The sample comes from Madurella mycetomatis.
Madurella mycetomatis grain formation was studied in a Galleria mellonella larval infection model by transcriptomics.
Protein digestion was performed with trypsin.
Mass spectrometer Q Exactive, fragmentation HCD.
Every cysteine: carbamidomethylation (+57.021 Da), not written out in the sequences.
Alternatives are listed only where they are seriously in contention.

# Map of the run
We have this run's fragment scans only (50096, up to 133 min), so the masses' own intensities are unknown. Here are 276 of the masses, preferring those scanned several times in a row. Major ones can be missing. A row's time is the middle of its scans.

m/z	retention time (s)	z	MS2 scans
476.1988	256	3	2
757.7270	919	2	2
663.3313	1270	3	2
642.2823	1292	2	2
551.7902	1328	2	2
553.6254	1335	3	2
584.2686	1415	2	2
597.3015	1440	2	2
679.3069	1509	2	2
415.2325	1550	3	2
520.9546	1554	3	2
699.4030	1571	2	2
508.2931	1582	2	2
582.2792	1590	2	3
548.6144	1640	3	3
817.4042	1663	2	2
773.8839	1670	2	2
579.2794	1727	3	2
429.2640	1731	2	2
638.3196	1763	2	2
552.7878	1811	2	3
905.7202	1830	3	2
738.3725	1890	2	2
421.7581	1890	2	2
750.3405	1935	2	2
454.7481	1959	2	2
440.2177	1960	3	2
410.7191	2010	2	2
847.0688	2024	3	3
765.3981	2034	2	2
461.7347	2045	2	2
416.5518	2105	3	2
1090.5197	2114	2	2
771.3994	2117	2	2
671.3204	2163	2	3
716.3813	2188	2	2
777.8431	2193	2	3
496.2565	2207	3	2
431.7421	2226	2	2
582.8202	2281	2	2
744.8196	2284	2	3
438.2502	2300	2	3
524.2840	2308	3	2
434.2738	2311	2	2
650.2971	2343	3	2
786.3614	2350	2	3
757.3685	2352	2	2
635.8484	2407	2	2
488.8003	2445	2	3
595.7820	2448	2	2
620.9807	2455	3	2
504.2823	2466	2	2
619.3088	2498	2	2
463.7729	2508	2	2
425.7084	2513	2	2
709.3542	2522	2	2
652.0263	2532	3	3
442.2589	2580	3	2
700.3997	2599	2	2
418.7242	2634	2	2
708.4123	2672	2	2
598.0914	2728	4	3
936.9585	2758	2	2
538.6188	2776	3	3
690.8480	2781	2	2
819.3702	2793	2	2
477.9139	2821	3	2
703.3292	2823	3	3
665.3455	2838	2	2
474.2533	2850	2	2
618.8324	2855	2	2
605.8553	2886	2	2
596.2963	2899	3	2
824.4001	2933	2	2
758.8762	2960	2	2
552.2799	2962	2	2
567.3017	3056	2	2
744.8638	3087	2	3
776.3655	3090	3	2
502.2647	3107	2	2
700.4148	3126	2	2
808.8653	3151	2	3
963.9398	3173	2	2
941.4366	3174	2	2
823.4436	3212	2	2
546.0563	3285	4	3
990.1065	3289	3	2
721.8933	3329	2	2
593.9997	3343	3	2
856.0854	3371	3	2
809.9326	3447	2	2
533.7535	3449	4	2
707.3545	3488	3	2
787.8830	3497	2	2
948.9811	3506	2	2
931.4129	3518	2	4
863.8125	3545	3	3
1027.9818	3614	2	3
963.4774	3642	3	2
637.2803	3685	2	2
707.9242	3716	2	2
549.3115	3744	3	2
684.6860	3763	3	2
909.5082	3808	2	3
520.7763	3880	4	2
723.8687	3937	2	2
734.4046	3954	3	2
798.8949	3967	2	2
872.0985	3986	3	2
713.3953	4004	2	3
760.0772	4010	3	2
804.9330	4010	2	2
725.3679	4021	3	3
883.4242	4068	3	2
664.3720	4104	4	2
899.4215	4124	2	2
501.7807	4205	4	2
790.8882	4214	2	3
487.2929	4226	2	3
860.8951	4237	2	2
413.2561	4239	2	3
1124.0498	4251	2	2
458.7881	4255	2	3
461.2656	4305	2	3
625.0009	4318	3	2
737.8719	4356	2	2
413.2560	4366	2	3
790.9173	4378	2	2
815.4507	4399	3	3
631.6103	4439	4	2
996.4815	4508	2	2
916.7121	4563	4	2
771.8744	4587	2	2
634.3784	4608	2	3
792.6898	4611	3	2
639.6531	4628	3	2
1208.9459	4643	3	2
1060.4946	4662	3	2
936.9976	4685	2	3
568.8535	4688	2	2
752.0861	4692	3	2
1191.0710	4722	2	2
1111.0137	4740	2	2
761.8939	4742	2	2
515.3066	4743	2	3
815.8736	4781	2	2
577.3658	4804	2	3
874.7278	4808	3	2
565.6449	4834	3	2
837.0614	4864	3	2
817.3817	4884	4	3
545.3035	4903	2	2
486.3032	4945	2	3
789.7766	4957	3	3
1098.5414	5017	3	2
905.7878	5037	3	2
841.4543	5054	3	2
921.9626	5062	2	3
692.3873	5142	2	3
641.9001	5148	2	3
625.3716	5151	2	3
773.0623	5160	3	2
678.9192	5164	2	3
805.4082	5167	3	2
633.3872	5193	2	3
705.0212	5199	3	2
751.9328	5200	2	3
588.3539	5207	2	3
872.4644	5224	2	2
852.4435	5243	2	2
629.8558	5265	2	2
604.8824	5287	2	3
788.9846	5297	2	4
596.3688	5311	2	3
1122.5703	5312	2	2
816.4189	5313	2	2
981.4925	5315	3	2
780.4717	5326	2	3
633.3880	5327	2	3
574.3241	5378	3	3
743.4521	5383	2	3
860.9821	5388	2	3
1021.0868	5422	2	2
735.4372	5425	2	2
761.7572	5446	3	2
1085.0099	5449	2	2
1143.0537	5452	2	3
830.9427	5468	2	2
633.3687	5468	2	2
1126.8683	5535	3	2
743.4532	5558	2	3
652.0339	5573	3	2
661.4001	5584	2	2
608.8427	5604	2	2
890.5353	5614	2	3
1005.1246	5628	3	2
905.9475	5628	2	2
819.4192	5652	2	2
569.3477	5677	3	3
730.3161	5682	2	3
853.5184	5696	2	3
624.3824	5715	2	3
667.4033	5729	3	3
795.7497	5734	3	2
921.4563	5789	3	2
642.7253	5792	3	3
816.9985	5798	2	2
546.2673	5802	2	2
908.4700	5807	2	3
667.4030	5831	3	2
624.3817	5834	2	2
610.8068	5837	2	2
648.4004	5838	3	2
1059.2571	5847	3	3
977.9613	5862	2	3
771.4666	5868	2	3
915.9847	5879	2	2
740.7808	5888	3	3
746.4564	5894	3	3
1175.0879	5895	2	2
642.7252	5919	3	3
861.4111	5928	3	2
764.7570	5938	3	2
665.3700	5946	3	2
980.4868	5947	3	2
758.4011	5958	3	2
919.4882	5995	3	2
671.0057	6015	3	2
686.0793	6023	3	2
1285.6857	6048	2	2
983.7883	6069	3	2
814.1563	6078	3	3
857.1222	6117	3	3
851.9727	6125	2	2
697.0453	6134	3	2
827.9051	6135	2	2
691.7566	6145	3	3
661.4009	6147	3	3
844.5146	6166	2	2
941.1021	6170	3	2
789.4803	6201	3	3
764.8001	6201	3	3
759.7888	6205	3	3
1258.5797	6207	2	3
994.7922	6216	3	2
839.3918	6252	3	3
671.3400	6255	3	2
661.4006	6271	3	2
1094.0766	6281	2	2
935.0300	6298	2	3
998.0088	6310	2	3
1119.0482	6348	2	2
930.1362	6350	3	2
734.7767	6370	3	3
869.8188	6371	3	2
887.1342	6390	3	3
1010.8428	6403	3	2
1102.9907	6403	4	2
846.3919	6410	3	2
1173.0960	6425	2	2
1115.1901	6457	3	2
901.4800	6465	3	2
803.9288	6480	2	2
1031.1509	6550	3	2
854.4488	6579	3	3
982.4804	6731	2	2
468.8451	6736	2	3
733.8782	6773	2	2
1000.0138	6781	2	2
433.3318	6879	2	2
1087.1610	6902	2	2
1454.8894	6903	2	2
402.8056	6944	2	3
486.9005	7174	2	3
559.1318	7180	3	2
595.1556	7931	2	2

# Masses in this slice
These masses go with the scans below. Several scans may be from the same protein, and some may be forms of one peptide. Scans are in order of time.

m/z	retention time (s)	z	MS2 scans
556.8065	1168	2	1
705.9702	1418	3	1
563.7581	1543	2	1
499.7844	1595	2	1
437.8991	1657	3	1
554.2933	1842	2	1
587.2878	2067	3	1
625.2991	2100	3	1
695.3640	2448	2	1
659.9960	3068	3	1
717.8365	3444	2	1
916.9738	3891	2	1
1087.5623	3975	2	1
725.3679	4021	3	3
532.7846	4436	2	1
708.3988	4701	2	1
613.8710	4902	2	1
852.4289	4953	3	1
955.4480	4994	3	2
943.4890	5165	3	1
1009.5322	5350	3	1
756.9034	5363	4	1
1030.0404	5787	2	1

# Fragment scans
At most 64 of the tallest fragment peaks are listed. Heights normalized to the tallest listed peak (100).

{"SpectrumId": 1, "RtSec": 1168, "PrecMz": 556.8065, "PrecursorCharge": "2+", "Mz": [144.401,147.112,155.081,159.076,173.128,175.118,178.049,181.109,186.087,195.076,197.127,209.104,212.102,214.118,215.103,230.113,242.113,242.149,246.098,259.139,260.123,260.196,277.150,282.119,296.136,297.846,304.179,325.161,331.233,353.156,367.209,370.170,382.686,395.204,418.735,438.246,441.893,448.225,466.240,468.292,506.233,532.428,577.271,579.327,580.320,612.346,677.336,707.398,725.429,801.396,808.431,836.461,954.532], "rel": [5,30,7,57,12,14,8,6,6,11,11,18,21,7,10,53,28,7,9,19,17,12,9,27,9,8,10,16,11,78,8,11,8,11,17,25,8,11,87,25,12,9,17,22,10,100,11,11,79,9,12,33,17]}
Peak labels: 147.112 y1 +K, 260.196 y2 +I, 331.233 y3 +A, 468.292 y4 +H, 612.346 y6 +GS, 725.429 y7 +L, 954.532 y9 +TQ, 159.076 b2 +SA, 260.123 b3 +T, 836.461 y8-NH3, 418.735 y8-NH3(2+), 242.113 b3-H2O, 370.170 b4-H2O, 382.686 b8-H2O(2+), 181.109 internal HA-CO, 209.104 internal HA, 212.102 internal TQ-H2O, 230.113 internal TQ, 242.149 internal QL, 282.119 internal GSH, 296.136 internal SHA, 353.156 internal GSHA, 395.204 internal LGSH
Potential peptides:
* SATQLGSHAIK [99%]
From: acetyl-CoA C-acetyltransferase (MMYC01_206671, A0A175VQU5)

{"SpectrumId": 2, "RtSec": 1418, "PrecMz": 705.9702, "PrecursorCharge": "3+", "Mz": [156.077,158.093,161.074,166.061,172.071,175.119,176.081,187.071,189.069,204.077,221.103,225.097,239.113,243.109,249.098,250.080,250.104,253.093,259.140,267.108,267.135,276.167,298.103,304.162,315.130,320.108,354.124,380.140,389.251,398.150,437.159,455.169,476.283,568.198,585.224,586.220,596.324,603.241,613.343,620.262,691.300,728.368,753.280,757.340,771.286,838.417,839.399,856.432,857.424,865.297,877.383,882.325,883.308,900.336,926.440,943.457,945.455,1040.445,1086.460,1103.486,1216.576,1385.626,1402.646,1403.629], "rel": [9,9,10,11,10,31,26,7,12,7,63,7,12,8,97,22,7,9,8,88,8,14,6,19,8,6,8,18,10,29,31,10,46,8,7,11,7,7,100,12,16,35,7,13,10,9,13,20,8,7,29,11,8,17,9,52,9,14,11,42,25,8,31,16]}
Peak labels: 175.119 y1 +R, 276.167 y2 +T, 389.251 y3 +L, 476.283 y4 +S, 613.343 y5 +H, 728.368 y6 +D, 856.432 y7 +Q, 943.457 y8 +S, 1103.486 y9 +C, 1216.576 y10 +L, 1402.646 y12 +GE, 267.108 b2 +EH, 398.150 b3 +M, 455.169 b4 +G, 586.220 b5 +M, 771.286 b7 +QG, 900.336 b8 +E, 158.093 y1-NH3, 259.140 y2-NH3, 596.324 y5-NH3, 838.417 y7-H2O, 839.399 y7-NH3, 926.440 y8-NH3, 1086.460 y9-NH3, 1385.626 y12-NH3, 757.340 y13-NH3(2+), 249.098 b2-H2O, 380.140 b3-H2O, 437.159 b4-H2O, 568.198 b5-H2O, 753.280 b7-H2O, 882.325 b8-H2O, 883.308 b8-NH3, 239.113 a2, 161.074 internal MG-CO, 187.071 internal GE, 189.069 internal MG, 225.097 internal HS, 253.093 internal DH, 315.130 internal QGE, 320.108 internal MGM
Potential peptides:
* EHMGMQGELCSQDHSLTR [99%]
From: acetyl-CoA C-acetyltransferase (MMYC01_206671, A0A175VQU5)

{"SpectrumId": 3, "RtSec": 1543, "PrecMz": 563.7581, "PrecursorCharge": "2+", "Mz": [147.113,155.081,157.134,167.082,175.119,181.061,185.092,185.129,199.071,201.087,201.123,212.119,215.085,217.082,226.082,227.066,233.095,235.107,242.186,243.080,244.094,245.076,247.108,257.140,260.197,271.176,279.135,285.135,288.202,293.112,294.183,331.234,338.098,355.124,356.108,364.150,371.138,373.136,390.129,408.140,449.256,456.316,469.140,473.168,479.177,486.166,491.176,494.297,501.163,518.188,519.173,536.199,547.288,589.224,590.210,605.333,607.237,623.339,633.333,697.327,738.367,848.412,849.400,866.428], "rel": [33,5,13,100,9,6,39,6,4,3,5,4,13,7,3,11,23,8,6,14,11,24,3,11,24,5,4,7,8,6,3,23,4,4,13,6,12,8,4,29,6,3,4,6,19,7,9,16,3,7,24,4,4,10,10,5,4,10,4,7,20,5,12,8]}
Peak labels: 147.113 y1 +K, 260.197 y2 +I, 331.234 y3 +A, 494.297 y4 +Y, 623.339 y5 +E, 738.367 y6 +D, 866.428 y7 +Q, 242.186 y2-H2O, 605.333 y5-H2O, 848.412 y7-H2O, 849.400 y7-NH3, 243.080 b2-H2O, 371.138 b3-H2O, 486.166 b4-H2O, 233.095 a2, 355.124 internal QDE-H2O, 364.150 internal EYA, 373.136 internal QDE, 390.129 internal DEY-H2O, 408.140 internal DEY, 479.177 internal DEYA, 536.199 internal QDEY
Potential peptides:
* EMQDEYAIK [99%]
From: acetyl-CoA C-acetyltransferase (MMYC01_206671, A0A175VQU5)

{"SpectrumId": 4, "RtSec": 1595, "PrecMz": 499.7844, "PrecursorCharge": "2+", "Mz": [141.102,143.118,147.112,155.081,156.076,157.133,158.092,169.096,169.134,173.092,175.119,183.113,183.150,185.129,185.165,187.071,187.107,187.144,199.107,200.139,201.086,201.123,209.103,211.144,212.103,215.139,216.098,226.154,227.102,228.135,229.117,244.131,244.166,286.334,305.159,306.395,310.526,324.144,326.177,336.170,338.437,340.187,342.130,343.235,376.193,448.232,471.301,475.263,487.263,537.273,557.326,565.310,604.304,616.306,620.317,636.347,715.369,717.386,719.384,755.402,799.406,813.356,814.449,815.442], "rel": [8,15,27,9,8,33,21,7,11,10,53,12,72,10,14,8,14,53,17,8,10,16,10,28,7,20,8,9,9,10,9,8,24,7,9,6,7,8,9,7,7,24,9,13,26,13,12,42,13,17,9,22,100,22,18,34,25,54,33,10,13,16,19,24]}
Peak labels: 175.119 y1 +R, 376.193 y4 +SGG, 475.263 y5 +V, 604.304 y6 +E, 717.386 y7 +I, 814.449 y8 +P, 185.129 b2 +IA, 158.092 y1-NH3, 157.133 a2, 244.131 internal VSG, 340.187 internal PIE
Potential peptides:
* IAPIEVSGGR [99%]
From: acetyl-CoA C-acetyltransferase (MMYC01_206671, A0A175VQU5)

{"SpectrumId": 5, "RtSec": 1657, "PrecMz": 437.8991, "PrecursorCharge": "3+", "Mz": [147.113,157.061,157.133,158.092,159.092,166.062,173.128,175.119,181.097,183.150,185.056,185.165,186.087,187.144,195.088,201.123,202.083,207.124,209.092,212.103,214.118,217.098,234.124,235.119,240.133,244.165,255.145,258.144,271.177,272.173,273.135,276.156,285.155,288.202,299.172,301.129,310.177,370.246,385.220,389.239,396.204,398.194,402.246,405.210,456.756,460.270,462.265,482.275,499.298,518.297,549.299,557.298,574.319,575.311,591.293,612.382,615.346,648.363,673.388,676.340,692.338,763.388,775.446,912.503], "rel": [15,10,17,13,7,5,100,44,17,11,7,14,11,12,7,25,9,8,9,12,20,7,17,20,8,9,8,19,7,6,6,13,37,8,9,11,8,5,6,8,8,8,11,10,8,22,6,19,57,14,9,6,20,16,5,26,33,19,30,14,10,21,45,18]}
Peak labels: 175.119 y1 +R, 288.202 y2 +L, 402.246 y3 +N, 499.298 y4 +P, 612.382 y5 +L, 775.446 y6 +Y, 912.503 y7 +H, 456.756 y7(2+), 202.083 b2 +SN, 158.092 y1-NH3, 271.177 y2-NH3, 385.220 y3-NH3, 482.275 y4-NH3, 185.056 b2-NH3, 398.194 b7-H2O(2+)
Potential peptides:
* SNTPHYLPNLR [99%]
From: acetyl-CoA C-acetyltransferase (MMYC01_206671, A0A175VQU5)

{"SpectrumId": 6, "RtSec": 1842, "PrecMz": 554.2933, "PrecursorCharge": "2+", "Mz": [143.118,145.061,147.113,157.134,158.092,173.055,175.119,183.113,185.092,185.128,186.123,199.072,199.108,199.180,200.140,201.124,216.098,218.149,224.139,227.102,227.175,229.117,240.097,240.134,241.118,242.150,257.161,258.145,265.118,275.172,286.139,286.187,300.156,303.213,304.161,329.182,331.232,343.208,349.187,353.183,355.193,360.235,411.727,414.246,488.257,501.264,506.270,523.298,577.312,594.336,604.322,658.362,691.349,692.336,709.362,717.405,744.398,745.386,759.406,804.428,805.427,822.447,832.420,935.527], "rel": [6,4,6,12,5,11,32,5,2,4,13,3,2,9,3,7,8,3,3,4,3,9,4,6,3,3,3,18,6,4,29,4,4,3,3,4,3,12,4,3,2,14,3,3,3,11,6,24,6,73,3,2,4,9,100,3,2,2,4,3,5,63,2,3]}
Peak labels: 175.119 y1 +R, 303.213 y2 +K, 360.235 y3 +G, 523.298 y4 +Y, 594.336 y5 +A, 709.362 y6 +D, 822.447 y7 +L, 411.727 y7(2+), 935.527 y8 +L, 173.055 b2 +DG, 286.139 b3 +L, 158.092 y1-NH3, 286.187 y2-NH3, 343.208 y3-NH3, 506.270 y4-NH3, 577.312 y5-NH3, 691.349 y6-H2O, 692.336 y6-NH3, 804.428 y7-H2O, 145.061 a2, 258.145 a3, 186.123 internal GK, 199.180 internal LL-CO, 201.124 internal LD-CO, 227.175 internal LL, 229.117 internal LD, 300.156 internal LDA, 349.187 internal YGK
Potential peptides:
* DGLLDAYGKR [99%]
From: acetyl-CoA C-acetyltransferase (MMYC01_206671, A0A175VQU5)

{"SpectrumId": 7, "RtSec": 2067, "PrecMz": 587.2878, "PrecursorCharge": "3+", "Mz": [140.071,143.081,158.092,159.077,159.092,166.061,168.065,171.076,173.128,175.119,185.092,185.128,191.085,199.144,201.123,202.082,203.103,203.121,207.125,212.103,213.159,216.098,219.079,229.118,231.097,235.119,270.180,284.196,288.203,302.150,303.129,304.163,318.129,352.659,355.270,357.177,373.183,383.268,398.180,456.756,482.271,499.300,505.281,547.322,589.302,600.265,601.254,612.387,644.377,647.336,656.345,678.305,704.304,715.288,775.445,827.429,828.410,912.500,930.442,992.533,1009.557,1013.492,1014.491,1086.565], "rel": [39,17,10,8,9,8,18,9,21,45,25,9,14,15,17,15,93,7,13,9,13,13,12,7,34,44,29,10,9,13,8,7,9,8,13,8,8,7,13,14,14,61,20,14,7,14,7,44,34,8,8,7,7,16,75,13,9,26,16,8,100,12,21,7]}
Against scan 5, this peptide measures about 448.17 Da heavier. Shared peaks include that scan's y1, y2, y4, y5, y6, y7 and y7(2+).
Peak labels: 175.119 y1 +R, 288.203 y2 +L, 499.300 y4 +PN, 612.387 y5 +L, 775.445 y6 +Y, 912.500 y7 +H, 456.756 y7(2+), 1009.557 y8 +P, 505.281 y8(2+), 656.345 y11(2+) +SNT, 231.097 b2 +TE, 318.129 b3 +S, 158.092 y1-NH3, 482.271 y4-NH3, 992.533 y8-NH3, 647.336 y11-H2O(2+), 203.103 a2, 191.085 internal SM-CO, 202.082 internal SN, 207.125 internal PH-CO, 212.103 internal PN, 216.098 internal NT, 219.079 internal SM, 235.119 internal PH, 303.129 internal SNT, 398.180 internal PHY
Potential peptides:
* TESMSNTPHYLPNLR [99%]
From: acetyl-CoA C-acetyltransferase (MMYC01_206671, A0A175VQU5)

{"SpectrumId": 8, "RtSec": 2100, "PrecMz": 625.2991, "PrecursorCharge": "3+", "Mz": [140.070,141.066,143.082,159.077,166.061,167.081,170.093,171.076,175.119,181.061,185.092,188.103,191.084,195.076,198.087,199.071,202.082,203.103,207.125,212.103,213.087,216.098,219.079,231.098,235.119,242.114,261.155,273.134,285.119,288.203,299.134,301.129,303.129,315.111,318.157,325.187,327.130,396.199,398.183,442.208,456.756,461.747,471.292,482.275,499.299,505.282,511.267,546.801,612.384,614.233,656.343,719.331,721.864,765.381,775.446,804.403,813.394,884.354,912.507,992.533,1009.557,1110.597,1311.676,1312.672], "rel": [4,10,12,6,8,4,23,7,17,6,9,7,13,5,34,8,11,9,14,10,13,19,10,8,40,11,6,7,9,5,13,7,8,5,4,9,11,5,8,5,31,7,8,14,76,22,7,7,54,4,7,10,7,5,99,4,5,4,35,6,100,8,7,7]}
Compared with scan 7, this peptide measures about 114.03 Da heavier. The peaks in common include scan 7's y4, y5, y6, y7, y7(2+), y8, y8(2+) and y11(2+).
Peak labels: 175.119 y1 +R, 288.203 y2 +L, 499.299 y4 +PN, 612.384 y5 +L, 775.446 y6 +Y, 912.507 y7 +H, 456.756 y7(2+), 1009.557 y8 +P, 505.282 y8(2+), 1110.597 y9 +T, 1311.676 y11 +SN, 656.343 y11(2+), 721.864 y12(2+) +M, 765.381 y13(2+) +S, 216.098 b3 +GGT, 482.275 y4-NH3, 992.533 y8-NH3, 546.801 y9-H2O(2+), 198.087 b3-H2O, 327.130 b4-H2O, 188.103 a3, 141.066 internal GT-H2O, 159.077 internal GT, 191.084 internal SM-CO, 202.082 internal SN, 203.103 internal TE-CO, 207.125 internal PH-CO, 212.103 internal PN, 213.087 internal TE-H2O, 219.079 internal SM, 231.098 internal TE, 235.119 internal PH, 273.134 internal HY-CO, 285.119 internal SNT-H2O, 301.129 internal HY, 303.129 internal SNT, 325.187 internal LPN, 398.183 internal PHY, 511.267 internal PHYL, 1312.672 y11 M+1
Potential peptides:
* GGTESMSNTPHYLPNLR [99%]
From: acetyl-CoA C-acetyltransferase (MMYC01_206671, A0A175VQU5)

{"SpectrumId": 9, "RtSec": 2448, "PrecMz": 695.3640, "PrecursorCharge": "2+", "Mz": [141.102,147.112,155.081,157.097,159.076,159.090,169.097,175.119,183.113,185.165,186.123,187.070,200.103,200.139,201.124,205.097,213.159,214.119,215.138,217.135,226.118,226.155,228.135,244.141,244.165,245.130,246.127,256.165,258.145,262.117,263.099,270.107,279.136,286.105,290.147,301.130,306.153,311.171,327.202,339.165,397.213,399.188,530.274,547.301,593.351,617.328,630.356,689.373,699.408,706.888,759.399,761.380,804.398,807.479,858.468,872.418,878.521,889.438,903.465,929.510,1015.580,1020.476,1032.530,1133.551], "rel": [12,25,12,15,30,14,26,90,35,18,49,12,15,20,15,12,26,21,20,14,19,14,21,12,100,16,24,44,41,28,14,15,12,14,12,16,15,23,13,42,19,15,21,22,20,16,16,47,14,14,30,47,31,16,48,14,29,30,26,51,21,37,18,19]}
Peak labels: 175.119 y1 +R, 290.147 y2 +D, 630.356 y6, 759.399 y7 +E, 858.468 y8 +V, 929.510 y9 +A, 205.097 b2 +FG, 262.117 b3 +G
Potential peptides:
* FGGAQAVEAGIVDR [85%]
From: Enoyl-CoA delta isomerase 3 (MMYC01_210333, A0A175VQ96)

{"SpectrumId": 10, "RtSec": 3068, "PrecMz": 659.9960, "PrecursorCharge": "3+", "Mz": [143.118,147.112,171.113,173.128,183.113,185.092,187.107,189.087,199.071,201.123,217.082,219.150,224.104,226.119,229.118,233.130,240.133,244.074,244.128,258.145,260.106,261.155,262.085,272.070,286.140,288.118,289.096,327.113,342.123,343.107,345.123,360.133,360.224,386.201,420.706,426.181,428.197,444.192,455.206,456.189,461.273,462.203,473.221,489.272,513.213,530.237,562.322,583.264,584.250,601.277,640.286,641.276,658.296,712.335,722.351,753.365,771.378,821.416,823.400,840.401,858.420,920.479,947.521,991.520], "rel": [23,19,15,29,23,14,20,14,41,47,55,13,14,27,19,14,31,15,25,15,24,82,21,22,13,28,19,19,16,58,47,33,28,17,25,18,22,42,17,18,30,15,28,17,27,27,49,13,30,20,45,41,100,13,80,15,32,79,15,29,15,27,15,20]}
Peak labels: 147.112 y1 +K, 261.155 y2 +N, 360.224 y3 +V, 461.273 y4 +T, 562.322 y5 +T, 722.351 y6 +C, 821.416 y7 +V, 920.479 y8 +V, 991.520 y9 +A, 289.096 b2 +QC, 360.133 b3 +A, 473.221 b4 +I, 530.237 b5 +G, 601.277 b6 +A, 658.296 b7 +G, 771.378 b8 +L, 858.420 b9 +S, 244.128 y2-NH3, 272.070 b2-NH3, 342.123 b3-H2O, 343.107 b3-NH3, 455.206 b4-H2O, 456.189 b4-NH3, 513.213 b5-NH3, 583.264 b6-H2O, 584.250 b6-NH3, 640.286 b7-H2O, 641.276 b7-NH3, 753.365 b8-H2O, 840.401 b9-H2O, 143.118 internal IG-CO, 171.113 internal IG, 173.128 internal LS-CO, 183.113 internal LS-H2O, 189.087 internal SE-CO, 199.071 internal SE-H2O, 201.123 internal LS, 217.082 internal SE, 240.133 internal GLS-H2O, 244.074 internal CT-H2O, 258.145 internal GLS, 260.106 internal VC, 262.085 internal CT, 288.118 internal SEA, 462.203 internal VCTT
Potential peptides:
* QCAIGAGLSEAVVCTTVNK [99%]
From: acetyl-CoA C-acetyltransferase (MMYC01_206671, A0A175VQU5)

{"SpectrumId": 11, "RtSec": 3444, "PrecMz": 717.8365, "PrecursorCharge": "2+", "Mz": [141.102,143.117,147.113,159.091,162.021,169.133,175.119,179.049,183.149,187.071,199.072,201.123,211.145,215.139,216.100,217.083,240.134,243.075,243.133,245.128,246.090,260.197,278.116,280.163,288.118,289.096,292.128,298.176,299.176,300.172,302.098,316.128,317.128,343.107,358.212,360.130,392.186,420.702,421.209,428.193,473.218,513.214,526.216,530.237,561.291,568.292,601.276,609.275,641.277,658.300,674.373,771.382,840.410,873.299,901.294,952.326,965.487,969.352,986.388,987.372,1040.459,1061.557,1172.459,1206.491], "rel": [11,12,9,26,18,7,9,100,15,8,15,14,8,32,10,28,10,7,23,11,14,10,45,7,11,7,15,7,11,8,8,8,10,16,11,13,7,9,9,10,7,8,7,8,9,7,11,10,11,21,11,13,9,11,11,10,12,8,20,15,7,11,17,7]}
Compared with scan 10, this peptide measures about 543.31 Da lighter. Shared peaks include that scan's b2, b3, b4, b5, b6, b7 and b8. Moved by the same mass: that scan's y6 to 179.049 (y1 here), y7 to 278.116 (y2 here).
Peak labels: 179.049 y1 +C, 278.116 y2 +V, 289.096 b2 +QC, 360.130 b3 +A, 473.218 b4 +I, 530.237 b5 +G, 601.276 b6 +A, 658.300 b7 +G, 771.382 b8 +L, 343.107 b3-NH3, 513.214 b5-NH3, 641.277 b7-NH3, 840.410 b9-H2O, 288.118 internal SEA
Potential peptides:
* QCAIGAGLSEAVVC [98%]
From: acetyl-CoA C-acetyltransferase (MMYC01_206671, A0A175VQU5)

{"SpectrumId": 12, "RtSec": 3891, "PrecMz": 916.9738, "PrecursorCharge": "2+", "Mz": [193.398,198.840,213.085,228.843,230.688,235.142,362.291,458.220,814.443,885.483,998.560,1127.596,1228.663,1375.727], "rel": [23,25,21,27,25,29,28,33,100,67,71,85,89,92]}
Peak labels: 814.443 y8, 885.483 y9 +A, 998.560 y10 +I, 1127.596 y11 +E, 1228.663 y12 +T, 1375.727 y13 +F, 458.220 b5, 213.085 b2-H2O
Potential peptides:
* TEAGVFTEIAPIEVSGGR [90%]
From: acetyl-CoA C-acetyltransferase (MMYC01_206671, A0A175VQU5)

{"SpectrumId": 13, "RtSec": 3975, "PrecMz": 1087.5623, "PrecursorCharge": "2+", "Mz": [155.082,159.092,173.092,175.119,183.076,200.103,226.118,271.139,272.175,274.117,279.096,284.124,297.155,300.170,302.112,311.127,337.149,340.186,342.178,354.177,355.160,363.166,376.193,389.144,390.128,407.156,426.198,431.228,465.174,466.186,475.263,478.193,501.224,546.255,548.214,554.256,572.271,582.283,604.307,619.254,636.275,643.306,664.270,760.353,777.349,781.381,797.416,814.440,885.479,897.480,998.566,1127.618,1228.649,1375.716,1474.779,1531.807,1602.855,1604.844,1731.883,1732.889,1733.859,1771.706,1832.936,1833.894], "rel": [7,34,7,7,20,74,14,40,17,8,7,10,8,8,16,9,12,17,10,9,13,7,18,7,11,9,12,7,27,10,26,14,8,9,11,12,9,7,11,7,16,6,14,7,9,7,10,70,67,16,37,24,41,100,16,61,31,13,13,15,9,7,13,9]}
Relative to scan 12, this peptide measures about 341.18 Da heavier. The peaks in common include that scan's y8, y9, y10, y11, y12 and y13.
Peak labels: 175.119 y1 +R, 376.193 y4 +SGG, 475.263 y5 +V, 604.307 y6 +E, 814.440 y8 +PI, 885.479 y9 +A, 998.566 y10 +I, 1127.618 y11 +E, 1228.649 y12 +T, 1375.716 y13 +F, 1474.779 y14 +V, 1531.807 y15 +G, 1602.855 y16 +A, 1731.883 y17 +E, 1832.936 y18 +T, 200.103 b2 +AQ, 271.139 b3 +A, 342.178 b4 +A, 572.271 b6 +TE, 643.306 b7 +A, 797.416 y8-NH3, 183.076 b2-NH3, 426.198 b5-NH3, 554.256 b6-H2O, 781.381 b9-H2O, 155.082 internal AT-H2O, 173.092 internal AT, 340.186 internal PIE, 1732.889 y17 M+1
Potential peptides:
* AQAATEAGVFTEIAPIEVSGGR [99%]
From: acetyl-CoA C-acetyltransferase (MMYC01_206671, A0A175VQU5)

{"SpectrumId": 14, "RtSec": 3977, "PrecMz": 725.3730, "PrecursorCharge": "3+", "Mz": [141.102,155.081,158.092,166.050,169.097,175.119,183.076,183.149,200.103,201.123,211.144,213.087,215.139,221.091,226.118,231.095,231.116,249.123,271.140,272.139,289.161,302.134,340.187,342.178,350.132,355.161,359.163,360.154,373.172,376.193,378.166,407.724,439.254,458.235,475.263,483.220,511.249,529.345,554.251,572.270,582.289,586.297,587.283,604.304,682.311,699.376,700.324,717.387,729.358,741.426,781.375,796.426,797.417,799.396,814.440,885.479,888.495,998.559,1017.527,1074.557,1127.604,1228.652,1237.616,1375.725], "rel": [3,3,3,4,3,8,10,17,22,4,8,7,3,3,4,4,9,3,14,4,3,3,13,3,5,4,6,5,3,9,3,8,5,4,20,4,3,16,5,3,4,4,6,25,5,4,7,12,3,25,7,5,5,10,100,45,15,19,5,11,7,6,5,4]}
The same neutral mass as scan 13, at another charge and at about the same time. The peaks in common include that scan's y5, y6, y8, y9, y10, y11, y12 and y13.
Peak labels: 175.119 y1 +R, 289.161 y3 +GG, 376.193 y4 +S, 475.263 y5 +V, 604.304 y6 +E, 717.387 y7 +I, 814.440 y8 +P, 407.724 y8(2+), 885.479 y9 +A, 998.559 y10 +I, 1127.604 y11 +E, 1228.652 y12 +T, 1375.725 y13 +F, 200.103 b2 +AQ, 271.140 b3 +A, 342.178 b4 +A, 572.270 b6 +TE, 700.324 b8 +AG, 799.396 b9 +V, 158.092 y1-NH3, 359.163 y4-NH3, 458.235 y5-NH3, 586.297 y6-H2O, 587.283 y6-NH3, 699.376 y7-H2O, 796.426 y8-H2O, 797.417 y8-NH3, 183.076 b2-NH3, 554.251 b6-H2O, 682.311 b8-H2O, 781.375 b9-H2O, 141.102 internal AP-CO, 169.097 internal AP, 183.149 internal PI-CO, 211.144 internal PI, 213.087 internal TE-H2O, 231.095 internal TE, 249.123 internal FT, 302.134 internal ATE, 340.187 internal PIE, 360.154 internal FTE-H2O, 373.172 internal AATE, 378.166 internal FTE, 439.254 internal PIEV
Potential peptides:
* AQAATEAGVFTEIAPIEVSGGR [99%]
From: acetyl-CoA C-acetyltransferase (MMYC01_206671, A0A175VQU5)

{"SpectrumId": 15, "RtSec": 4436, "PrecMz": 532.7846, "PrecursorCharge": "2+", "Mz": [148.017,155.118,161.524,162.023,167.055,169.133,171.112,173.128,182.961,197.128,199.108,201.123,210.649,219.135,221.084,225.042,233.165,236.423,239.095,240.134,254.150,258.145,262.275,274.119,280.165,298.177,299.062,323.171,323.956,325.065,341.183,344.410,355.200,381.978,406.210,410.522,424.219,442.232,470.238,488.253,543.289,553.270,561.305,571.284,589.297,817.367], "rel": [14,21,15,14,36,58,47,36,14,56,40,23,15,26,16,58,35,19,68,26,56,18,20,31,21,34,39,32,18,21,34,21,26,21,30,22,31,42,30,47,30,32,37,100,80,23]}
Peak labels: 219.135 y2 +LS, 199.108 b2 +TP, 298.177 b3 +V, 355.200 b4 +G, 442.232 b5 +S, 589.297 b6 +F, 201.123 y2-H2O, 280.165 b3-H2O, 424.219 b5-H2O, 571.284 b6-H2O, 171.112 a2, 561.305 a6, 240.134 internal LGS-H2O, 254.150 internal PVG, 258.145 internal LGS, 341.183 internal PVGS, 488.253 internal PVGSF
Potential peptides:
* TPVGSFLGSLS [99%]
From: acetyl-CoA C-acetyltransferase (MMYC01_206671, A0A175VQU5)

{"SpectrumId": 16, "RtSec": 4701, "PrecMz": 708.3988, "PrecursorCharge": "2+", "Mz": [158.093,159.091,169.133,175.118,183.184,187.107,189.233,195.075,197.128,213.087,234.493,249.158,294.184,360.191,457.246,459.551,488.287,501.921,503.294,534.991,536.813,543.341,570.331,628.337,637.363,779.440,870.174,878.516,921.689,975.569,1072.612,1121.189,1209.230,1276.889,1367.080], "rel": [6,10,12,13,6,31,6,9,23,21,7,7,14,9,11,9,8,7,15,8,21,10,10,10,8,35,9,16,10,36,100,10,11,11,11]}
Peak labels: 175.118 y1 +R, 503.294 y5, 779.440 y7 +YI, 878.516 y8 +V, 975.569 y9 +P, 488.287 y9(2+), 1072.612 y10 +P, 536.813 y10(2+), 637.363 b6, 158.093 y1-NH3, 213.087 b2-H2O, 169.133 internal PV-CO, 187.107 internal VS, 197.128 internal PV, 294.184 internal PPV, 360.191 internal PVY, 457.246 internal PPVY, 570.331 internal PPVYI
Potential peptides:
* (ac)-TSLPPVYIVSAAR [99%]
From: acetyl-CoA C-acetyltransferase (MMYC01_206671, A0A175VQU5)

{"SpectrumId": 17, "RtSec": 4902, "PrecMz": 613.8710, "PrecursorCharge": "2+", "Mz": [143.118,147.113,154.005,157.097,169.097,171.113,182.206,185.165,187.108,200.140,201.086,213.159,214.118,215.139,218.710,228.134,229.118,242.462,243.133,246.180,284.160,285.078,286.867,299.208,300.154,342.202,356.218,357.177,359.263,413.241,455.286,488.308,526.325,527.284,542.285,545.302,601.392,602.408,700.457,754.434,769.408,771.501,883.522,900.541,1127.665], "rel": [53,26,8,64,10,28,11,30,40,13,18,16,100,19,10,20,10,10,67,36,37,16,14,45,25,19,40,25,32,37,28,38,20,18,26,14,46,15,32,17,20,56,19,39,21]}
Peak labels: 147.113 y1 +K, 246.180 y2 +V, 359.263 y3 +L, 488.308 y4 +E, 601.392 y5 +L, 700.457 y6 +V, 771.501 y7 +A, 900.541 y8 +E, 1127.665 y11 +GGL, 157.097 b2 +VG, 214.118 b3 +G, 527.284 b6 +LEA, 883.522 y8-NH3, 143.118 internal GL-CO, 171.113 internal GL, 185.165 internal VL-CO, 201.086 internal EA, 213.159 internal VL, 215.139 internal LE-CO, 228.134 internal GGL, 243.133 internal LE, 300.154 internal GLE, 342.202 internal VLE, 356.218 internal LEL, 357.177 internal GGLE, 413.241 internal LEAV, 455.286 internal VLEL
Potential peptides:
* VGGLEAVLELVK [99%]
From: Enoyl-CoA delta isomerase 3 (MMYC01_210333, A0A175VQ96)

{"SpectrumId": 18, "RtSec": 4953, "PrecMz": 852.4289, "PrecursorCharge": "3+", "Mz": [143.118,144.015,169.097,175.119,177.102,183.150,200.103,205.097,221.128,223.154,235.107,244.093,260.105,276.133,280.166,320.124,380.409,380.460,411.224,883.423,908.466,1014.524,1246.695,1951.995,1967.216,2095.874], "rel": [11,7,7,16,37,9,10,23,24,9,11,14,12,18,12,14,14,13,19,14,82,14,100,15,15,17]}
Peak labels: 175.119 y1 +R, 908.466 y8, 1246.695 y11 +PLK, 205.097 b2 +GF, 276.133 b3 +A, 177.102 a2, 169.097 internal PA, 244.093 internal NE, 260.105 internal CV, 320.124 internal DFG
Potential peptides:
* GFACVNELDFGVPLKPAMSSIFR [60%]
From: Enoyl-CoA delta isomerase 3 (MMYC01_210333, A0A175VQ96), if the peptide is right

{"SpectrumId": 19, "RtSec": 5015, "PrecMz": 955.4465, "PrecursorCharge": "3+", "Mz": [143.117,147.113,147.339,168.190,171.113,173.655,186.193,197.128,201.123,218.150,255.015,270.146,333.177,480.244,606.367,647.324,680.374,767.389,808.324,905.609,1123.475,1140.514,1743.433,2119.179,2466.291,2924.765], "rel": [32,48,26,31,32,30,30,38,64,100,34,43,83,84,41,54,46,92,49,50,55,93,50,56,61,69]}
Peak labels: nothing assigned
Potential peptides: no confident match

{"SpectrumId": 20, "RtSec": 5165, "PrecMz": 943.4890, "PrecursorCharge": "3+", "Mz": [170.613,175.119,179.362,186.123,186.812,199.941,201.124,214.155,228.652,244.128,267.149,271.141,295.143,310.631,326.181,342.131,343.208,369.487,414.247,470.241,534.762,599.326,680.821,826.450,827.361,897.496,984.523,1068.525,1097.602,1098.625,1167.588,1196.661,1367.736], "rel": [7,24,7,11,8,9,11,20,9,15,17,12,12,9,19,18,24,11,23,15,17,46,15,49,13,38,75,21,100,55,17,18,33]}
Peak labels: 175.119 y1 +R, 343.208 y3 +PA, 414.247 y4 +A, 599.326 y6 +GQ, 826.450 y8 +NL, 897.496 y9 +A, 984.523 y10 +S, 1097.602 y11 +L, 1196.661 y12 +V, 1367.736 y14 +GN, 470.241 b8(2+), 1068.525 b9 +E, 534.762 b9(2+), 1167.588 b10 +V, 326.181 y3-NH3, 214.155 a2, 201.124 internal LS, 267.149 internal FF-CO, 271.141 internal GNV, 295.143 internal FF, 342.131 internal PED
Potential peptides:
* QIKPEDVEEVFFGNVLSANLGQAPAR [99%]
From: acetyl-CoA C-acetyltransferase (MMYC01_206671, A0A175VQU5)

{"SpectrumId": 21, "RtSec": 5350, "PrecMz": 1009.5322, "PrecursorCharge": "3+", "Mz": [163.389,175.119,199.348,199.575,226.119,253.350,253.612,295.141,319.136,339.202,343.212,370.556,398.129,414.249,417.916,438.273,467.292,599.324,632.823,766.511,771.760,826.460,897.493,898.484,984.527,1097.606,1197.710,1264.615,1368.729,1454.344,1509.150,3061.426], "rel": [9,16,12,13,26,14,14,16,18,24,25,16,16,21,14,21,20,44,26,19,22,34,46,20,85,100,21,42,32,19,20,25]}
Peak labels: 175.119 y1 +R, 343.212 y3 +PA, 414.249 y4 +A, 599.324 y6 +GQ, 826.460 y8 +NL, 897.493 y9 +A, 984.527 y10 +S, 1097.606 y11 +L, 438.273 b4, 632.823 b11(2+), 226.119 internal PQ, 339.202 internal PQI
Potential peptides:
* VPQIKPEDVEEVFFGNVLSANLGQAPAR with an M+2 precursor [60%]
* VPQIKPEDVEEVFFGN(deam)VLSANLGQAPAR with an M+1 precursor [30%]
From: acetyl-CoA C-acetyltransferase (MMYC01_206671, A0A175VQU5)

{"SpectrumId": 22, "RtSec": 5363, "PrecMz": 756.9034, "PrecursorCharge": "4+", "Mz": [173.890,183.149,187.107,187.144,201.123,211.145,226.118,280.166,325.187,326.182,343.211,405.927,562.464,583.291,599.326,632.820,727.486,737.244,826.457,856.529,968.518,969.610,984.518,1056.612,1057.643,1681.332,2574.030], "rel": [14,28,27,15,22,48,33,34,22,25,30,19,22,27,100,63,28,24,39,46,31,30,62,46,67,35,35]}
Compared with scan 20, this peptide measures about 196.14 Da heavier. Recurring here: scan 20's y3, y6, y8 and y10. Moved by the same mass, divided by the ion's charge: that scan's b9(2+) to 632.820 (b11(2+) here).
Peak labels: 343.211 y3 +PAR, 599.326 y6 +GQA, 826.457 y8 +NL, 984.518 y10 +SA, 325.187 b3 +VPQ, 632.820 b11(2+), 326.182 y3-NH3
Potential peptides:
* VPQIKPEDVEEVFFGNVLSANLGQAPAR [60%]
From: acetyl-CoA C-acetyltransferase (MMYC01_206671, A0A175VQU5), if the peptide is right

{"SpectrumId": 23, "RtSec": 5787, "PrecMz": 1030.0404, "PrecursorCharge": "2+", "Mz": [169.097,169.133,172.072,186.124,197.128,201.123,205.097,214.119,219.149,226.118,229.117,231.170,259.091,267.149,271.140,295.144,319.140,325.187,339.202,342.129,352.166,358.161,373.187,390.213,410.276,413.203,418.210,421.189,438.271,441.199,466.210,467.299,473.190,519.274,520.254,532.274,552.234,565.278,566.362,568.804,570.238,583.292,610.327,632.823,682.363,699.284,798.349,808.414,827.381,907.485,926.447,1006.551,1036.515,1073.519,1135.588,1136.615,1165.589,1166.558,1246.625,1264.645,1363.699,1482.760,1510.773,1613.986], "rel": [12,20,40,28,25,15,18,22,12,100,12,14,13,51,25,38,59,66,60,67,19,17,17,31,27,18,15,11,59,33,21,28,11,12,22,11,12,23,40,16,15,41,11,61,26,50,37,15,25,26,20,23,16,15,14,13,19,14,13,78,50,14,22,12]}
Peak labels: 231.170 y2 +VL, 197.128 b2 +VP, 325.187 b3 +Q, 438.271 b4 +I, 566.362 b5 +K, 907.485 b8 +PED, 1006.551 b9 +V, 1135.588 b10 +E, 1264.645 b11 +E, 632.823 b11(2+), 1363.699 b12 +V, 682.363 b12(2+), 1510.773 b13 +F, 532.274 y5-NH3, 1036.515 y9-NH3, 1246.625 b11-H2O, 169.133 a2, 410.276 a4, 271.140 internal GNV, 319.140 internal FGN, 339.202 internal PQI, 342.129 internal PED, 352.166 internal FFG, 358.161 internal VEE, 418.210 internal FGNV, 441.199 internal PEDV, 466.210 internal FFGN, 467.299 internal PQIK, 473.190 internal EDVE, 570.238 internal PEDVE, 699.284 internal PEDVEE
Potential peptides:
* VPQIKPEDVEEVFFGNVL [99%]
From: acetyl-CoA C-acetyltransferase (MMYC01_206671, A0A175VQU5)

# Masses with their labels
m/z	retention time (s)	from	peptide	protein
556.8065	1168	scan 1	SATQLGSHAIK	acetyl-CoA C-acetyltransferase (A0A175VQU5)
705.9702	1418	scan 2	EHMGMQGELCSQDHSLTR	acetyl-CoA C-acetyltransferase (A0A175VQU5)
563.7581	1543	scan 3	EMQDEYAIK	acetyl-CoA C-acetyltransferase (A0A175VQU5)
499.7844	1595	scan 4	IAPIEVSGGR	acetyl-CoA C-acetyltransferase (A0A175VQU5)
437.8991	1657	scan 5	SNTPHYLPNLR	acetyl-CoA C-acetyltransferase (A0A175VQU5)
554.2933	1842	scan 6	DGLLDAYGKR	acetyl-CoA C-acetyltransferase (A0A175VQU5)
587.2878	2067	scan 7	TESMSNTPHYLPNLR	acetyl-CoA C-acetyltransferase (A0A175VQU5)
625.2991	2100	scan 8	GGTESMSNTPHYLPNLR	acetyl-CoA C-acetyltransferase (A0A175VQU5)
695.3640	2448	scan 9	FGGAQAVEAGIVDR	Enoyl-CoA delta isomerase 3 (A0A175VQ96)
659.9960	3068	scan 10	QCAIGAGLSEAVVCTTVNK	acetyl-CoA C-acetyltransferase (A0A175VQU5)
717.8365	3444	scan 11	QCAIGAGLSEAVVC	acetyl-CoA C-acetyltransferase (A0A175VQU5)
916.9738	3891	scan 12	TEAGVFTEIAPIEVSGGR	acetyl-CoA C-acetyltransferase (A0A175VQU5)
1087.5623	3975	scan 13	AQAATEAGVFTEIAPIEVSGGR	acetyl-CoA C-acetyltransferase (A0A175VQU5)
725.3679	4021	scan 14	AQAATEAGVFTEIAPIEVSGGR	acetyl-CoA C-acetyltransferase (A0A175VQU5)
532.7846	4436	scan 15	TPVGSFLGSLS	acetyl-CoA C-acetyltransferase (A0A175VQU5)
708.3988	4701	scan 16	(ac)-TSLPPVYIVSAAR	acetyl-CoA C-acetyltransferase (A0A175VQU5)
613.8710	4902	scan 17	VGGLEAVLELVK	Enoyl-CoA delta isomerase 3 (A0A175VQ96)
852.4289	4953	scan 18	GFACVNELDFGVPLKPAMSSIFR (uncertain)	Enoyl-CoA delta isomerase 3 (A0A175VQ96), if the peptide is right
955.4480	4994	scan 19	unknown	-
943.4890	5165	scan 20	QIKPEDVEEVFFGNVLSANLGQAPAR	acetyl-CoA C-acetyltransferase (A0A175VQU5)
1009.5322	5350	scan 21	VPQIKPEDVEEVFFGNVLSANLGQAPAR with an M+2 precursor (uncertain)	acetyl-CoA C-acetyltransferase (A0A175VQU5)
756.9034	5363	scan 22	VPQIKPEDVEEVFFGNVLSANLGQAPAR (uncertain)	acetyl-CoA C-acetyltransferase (A0A175VQU5), if the peptide is right
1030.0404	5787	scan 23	VPQIKPEDVEEVFFGNVL	acetyl-CoA C-acetyltransferase (A0A175VQU5)

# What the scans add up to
- Scans 1, 2, 3, 4, 5, 6, 7, 8, 10, 11, 12, 13, 14, 15, 16, 20, 21 and 23: 17 peptides of acetyl-CoA C-acetyltransferase (MMYC01_206671, A0A175VQU5). These scans cover residues 2-25, 28-38, 44-90, 117-133, 150-186 and 191-212 of its 399 residues. Scan 22 may belong here too.
- Scans 9 and 17: 2 peptides of Enoyl-CoA delta isomerase 3 (MMYC01_210333, A0A175VQ96). These scans cover residues 183-208 of its 275 residues. Scan 18 may belong here too.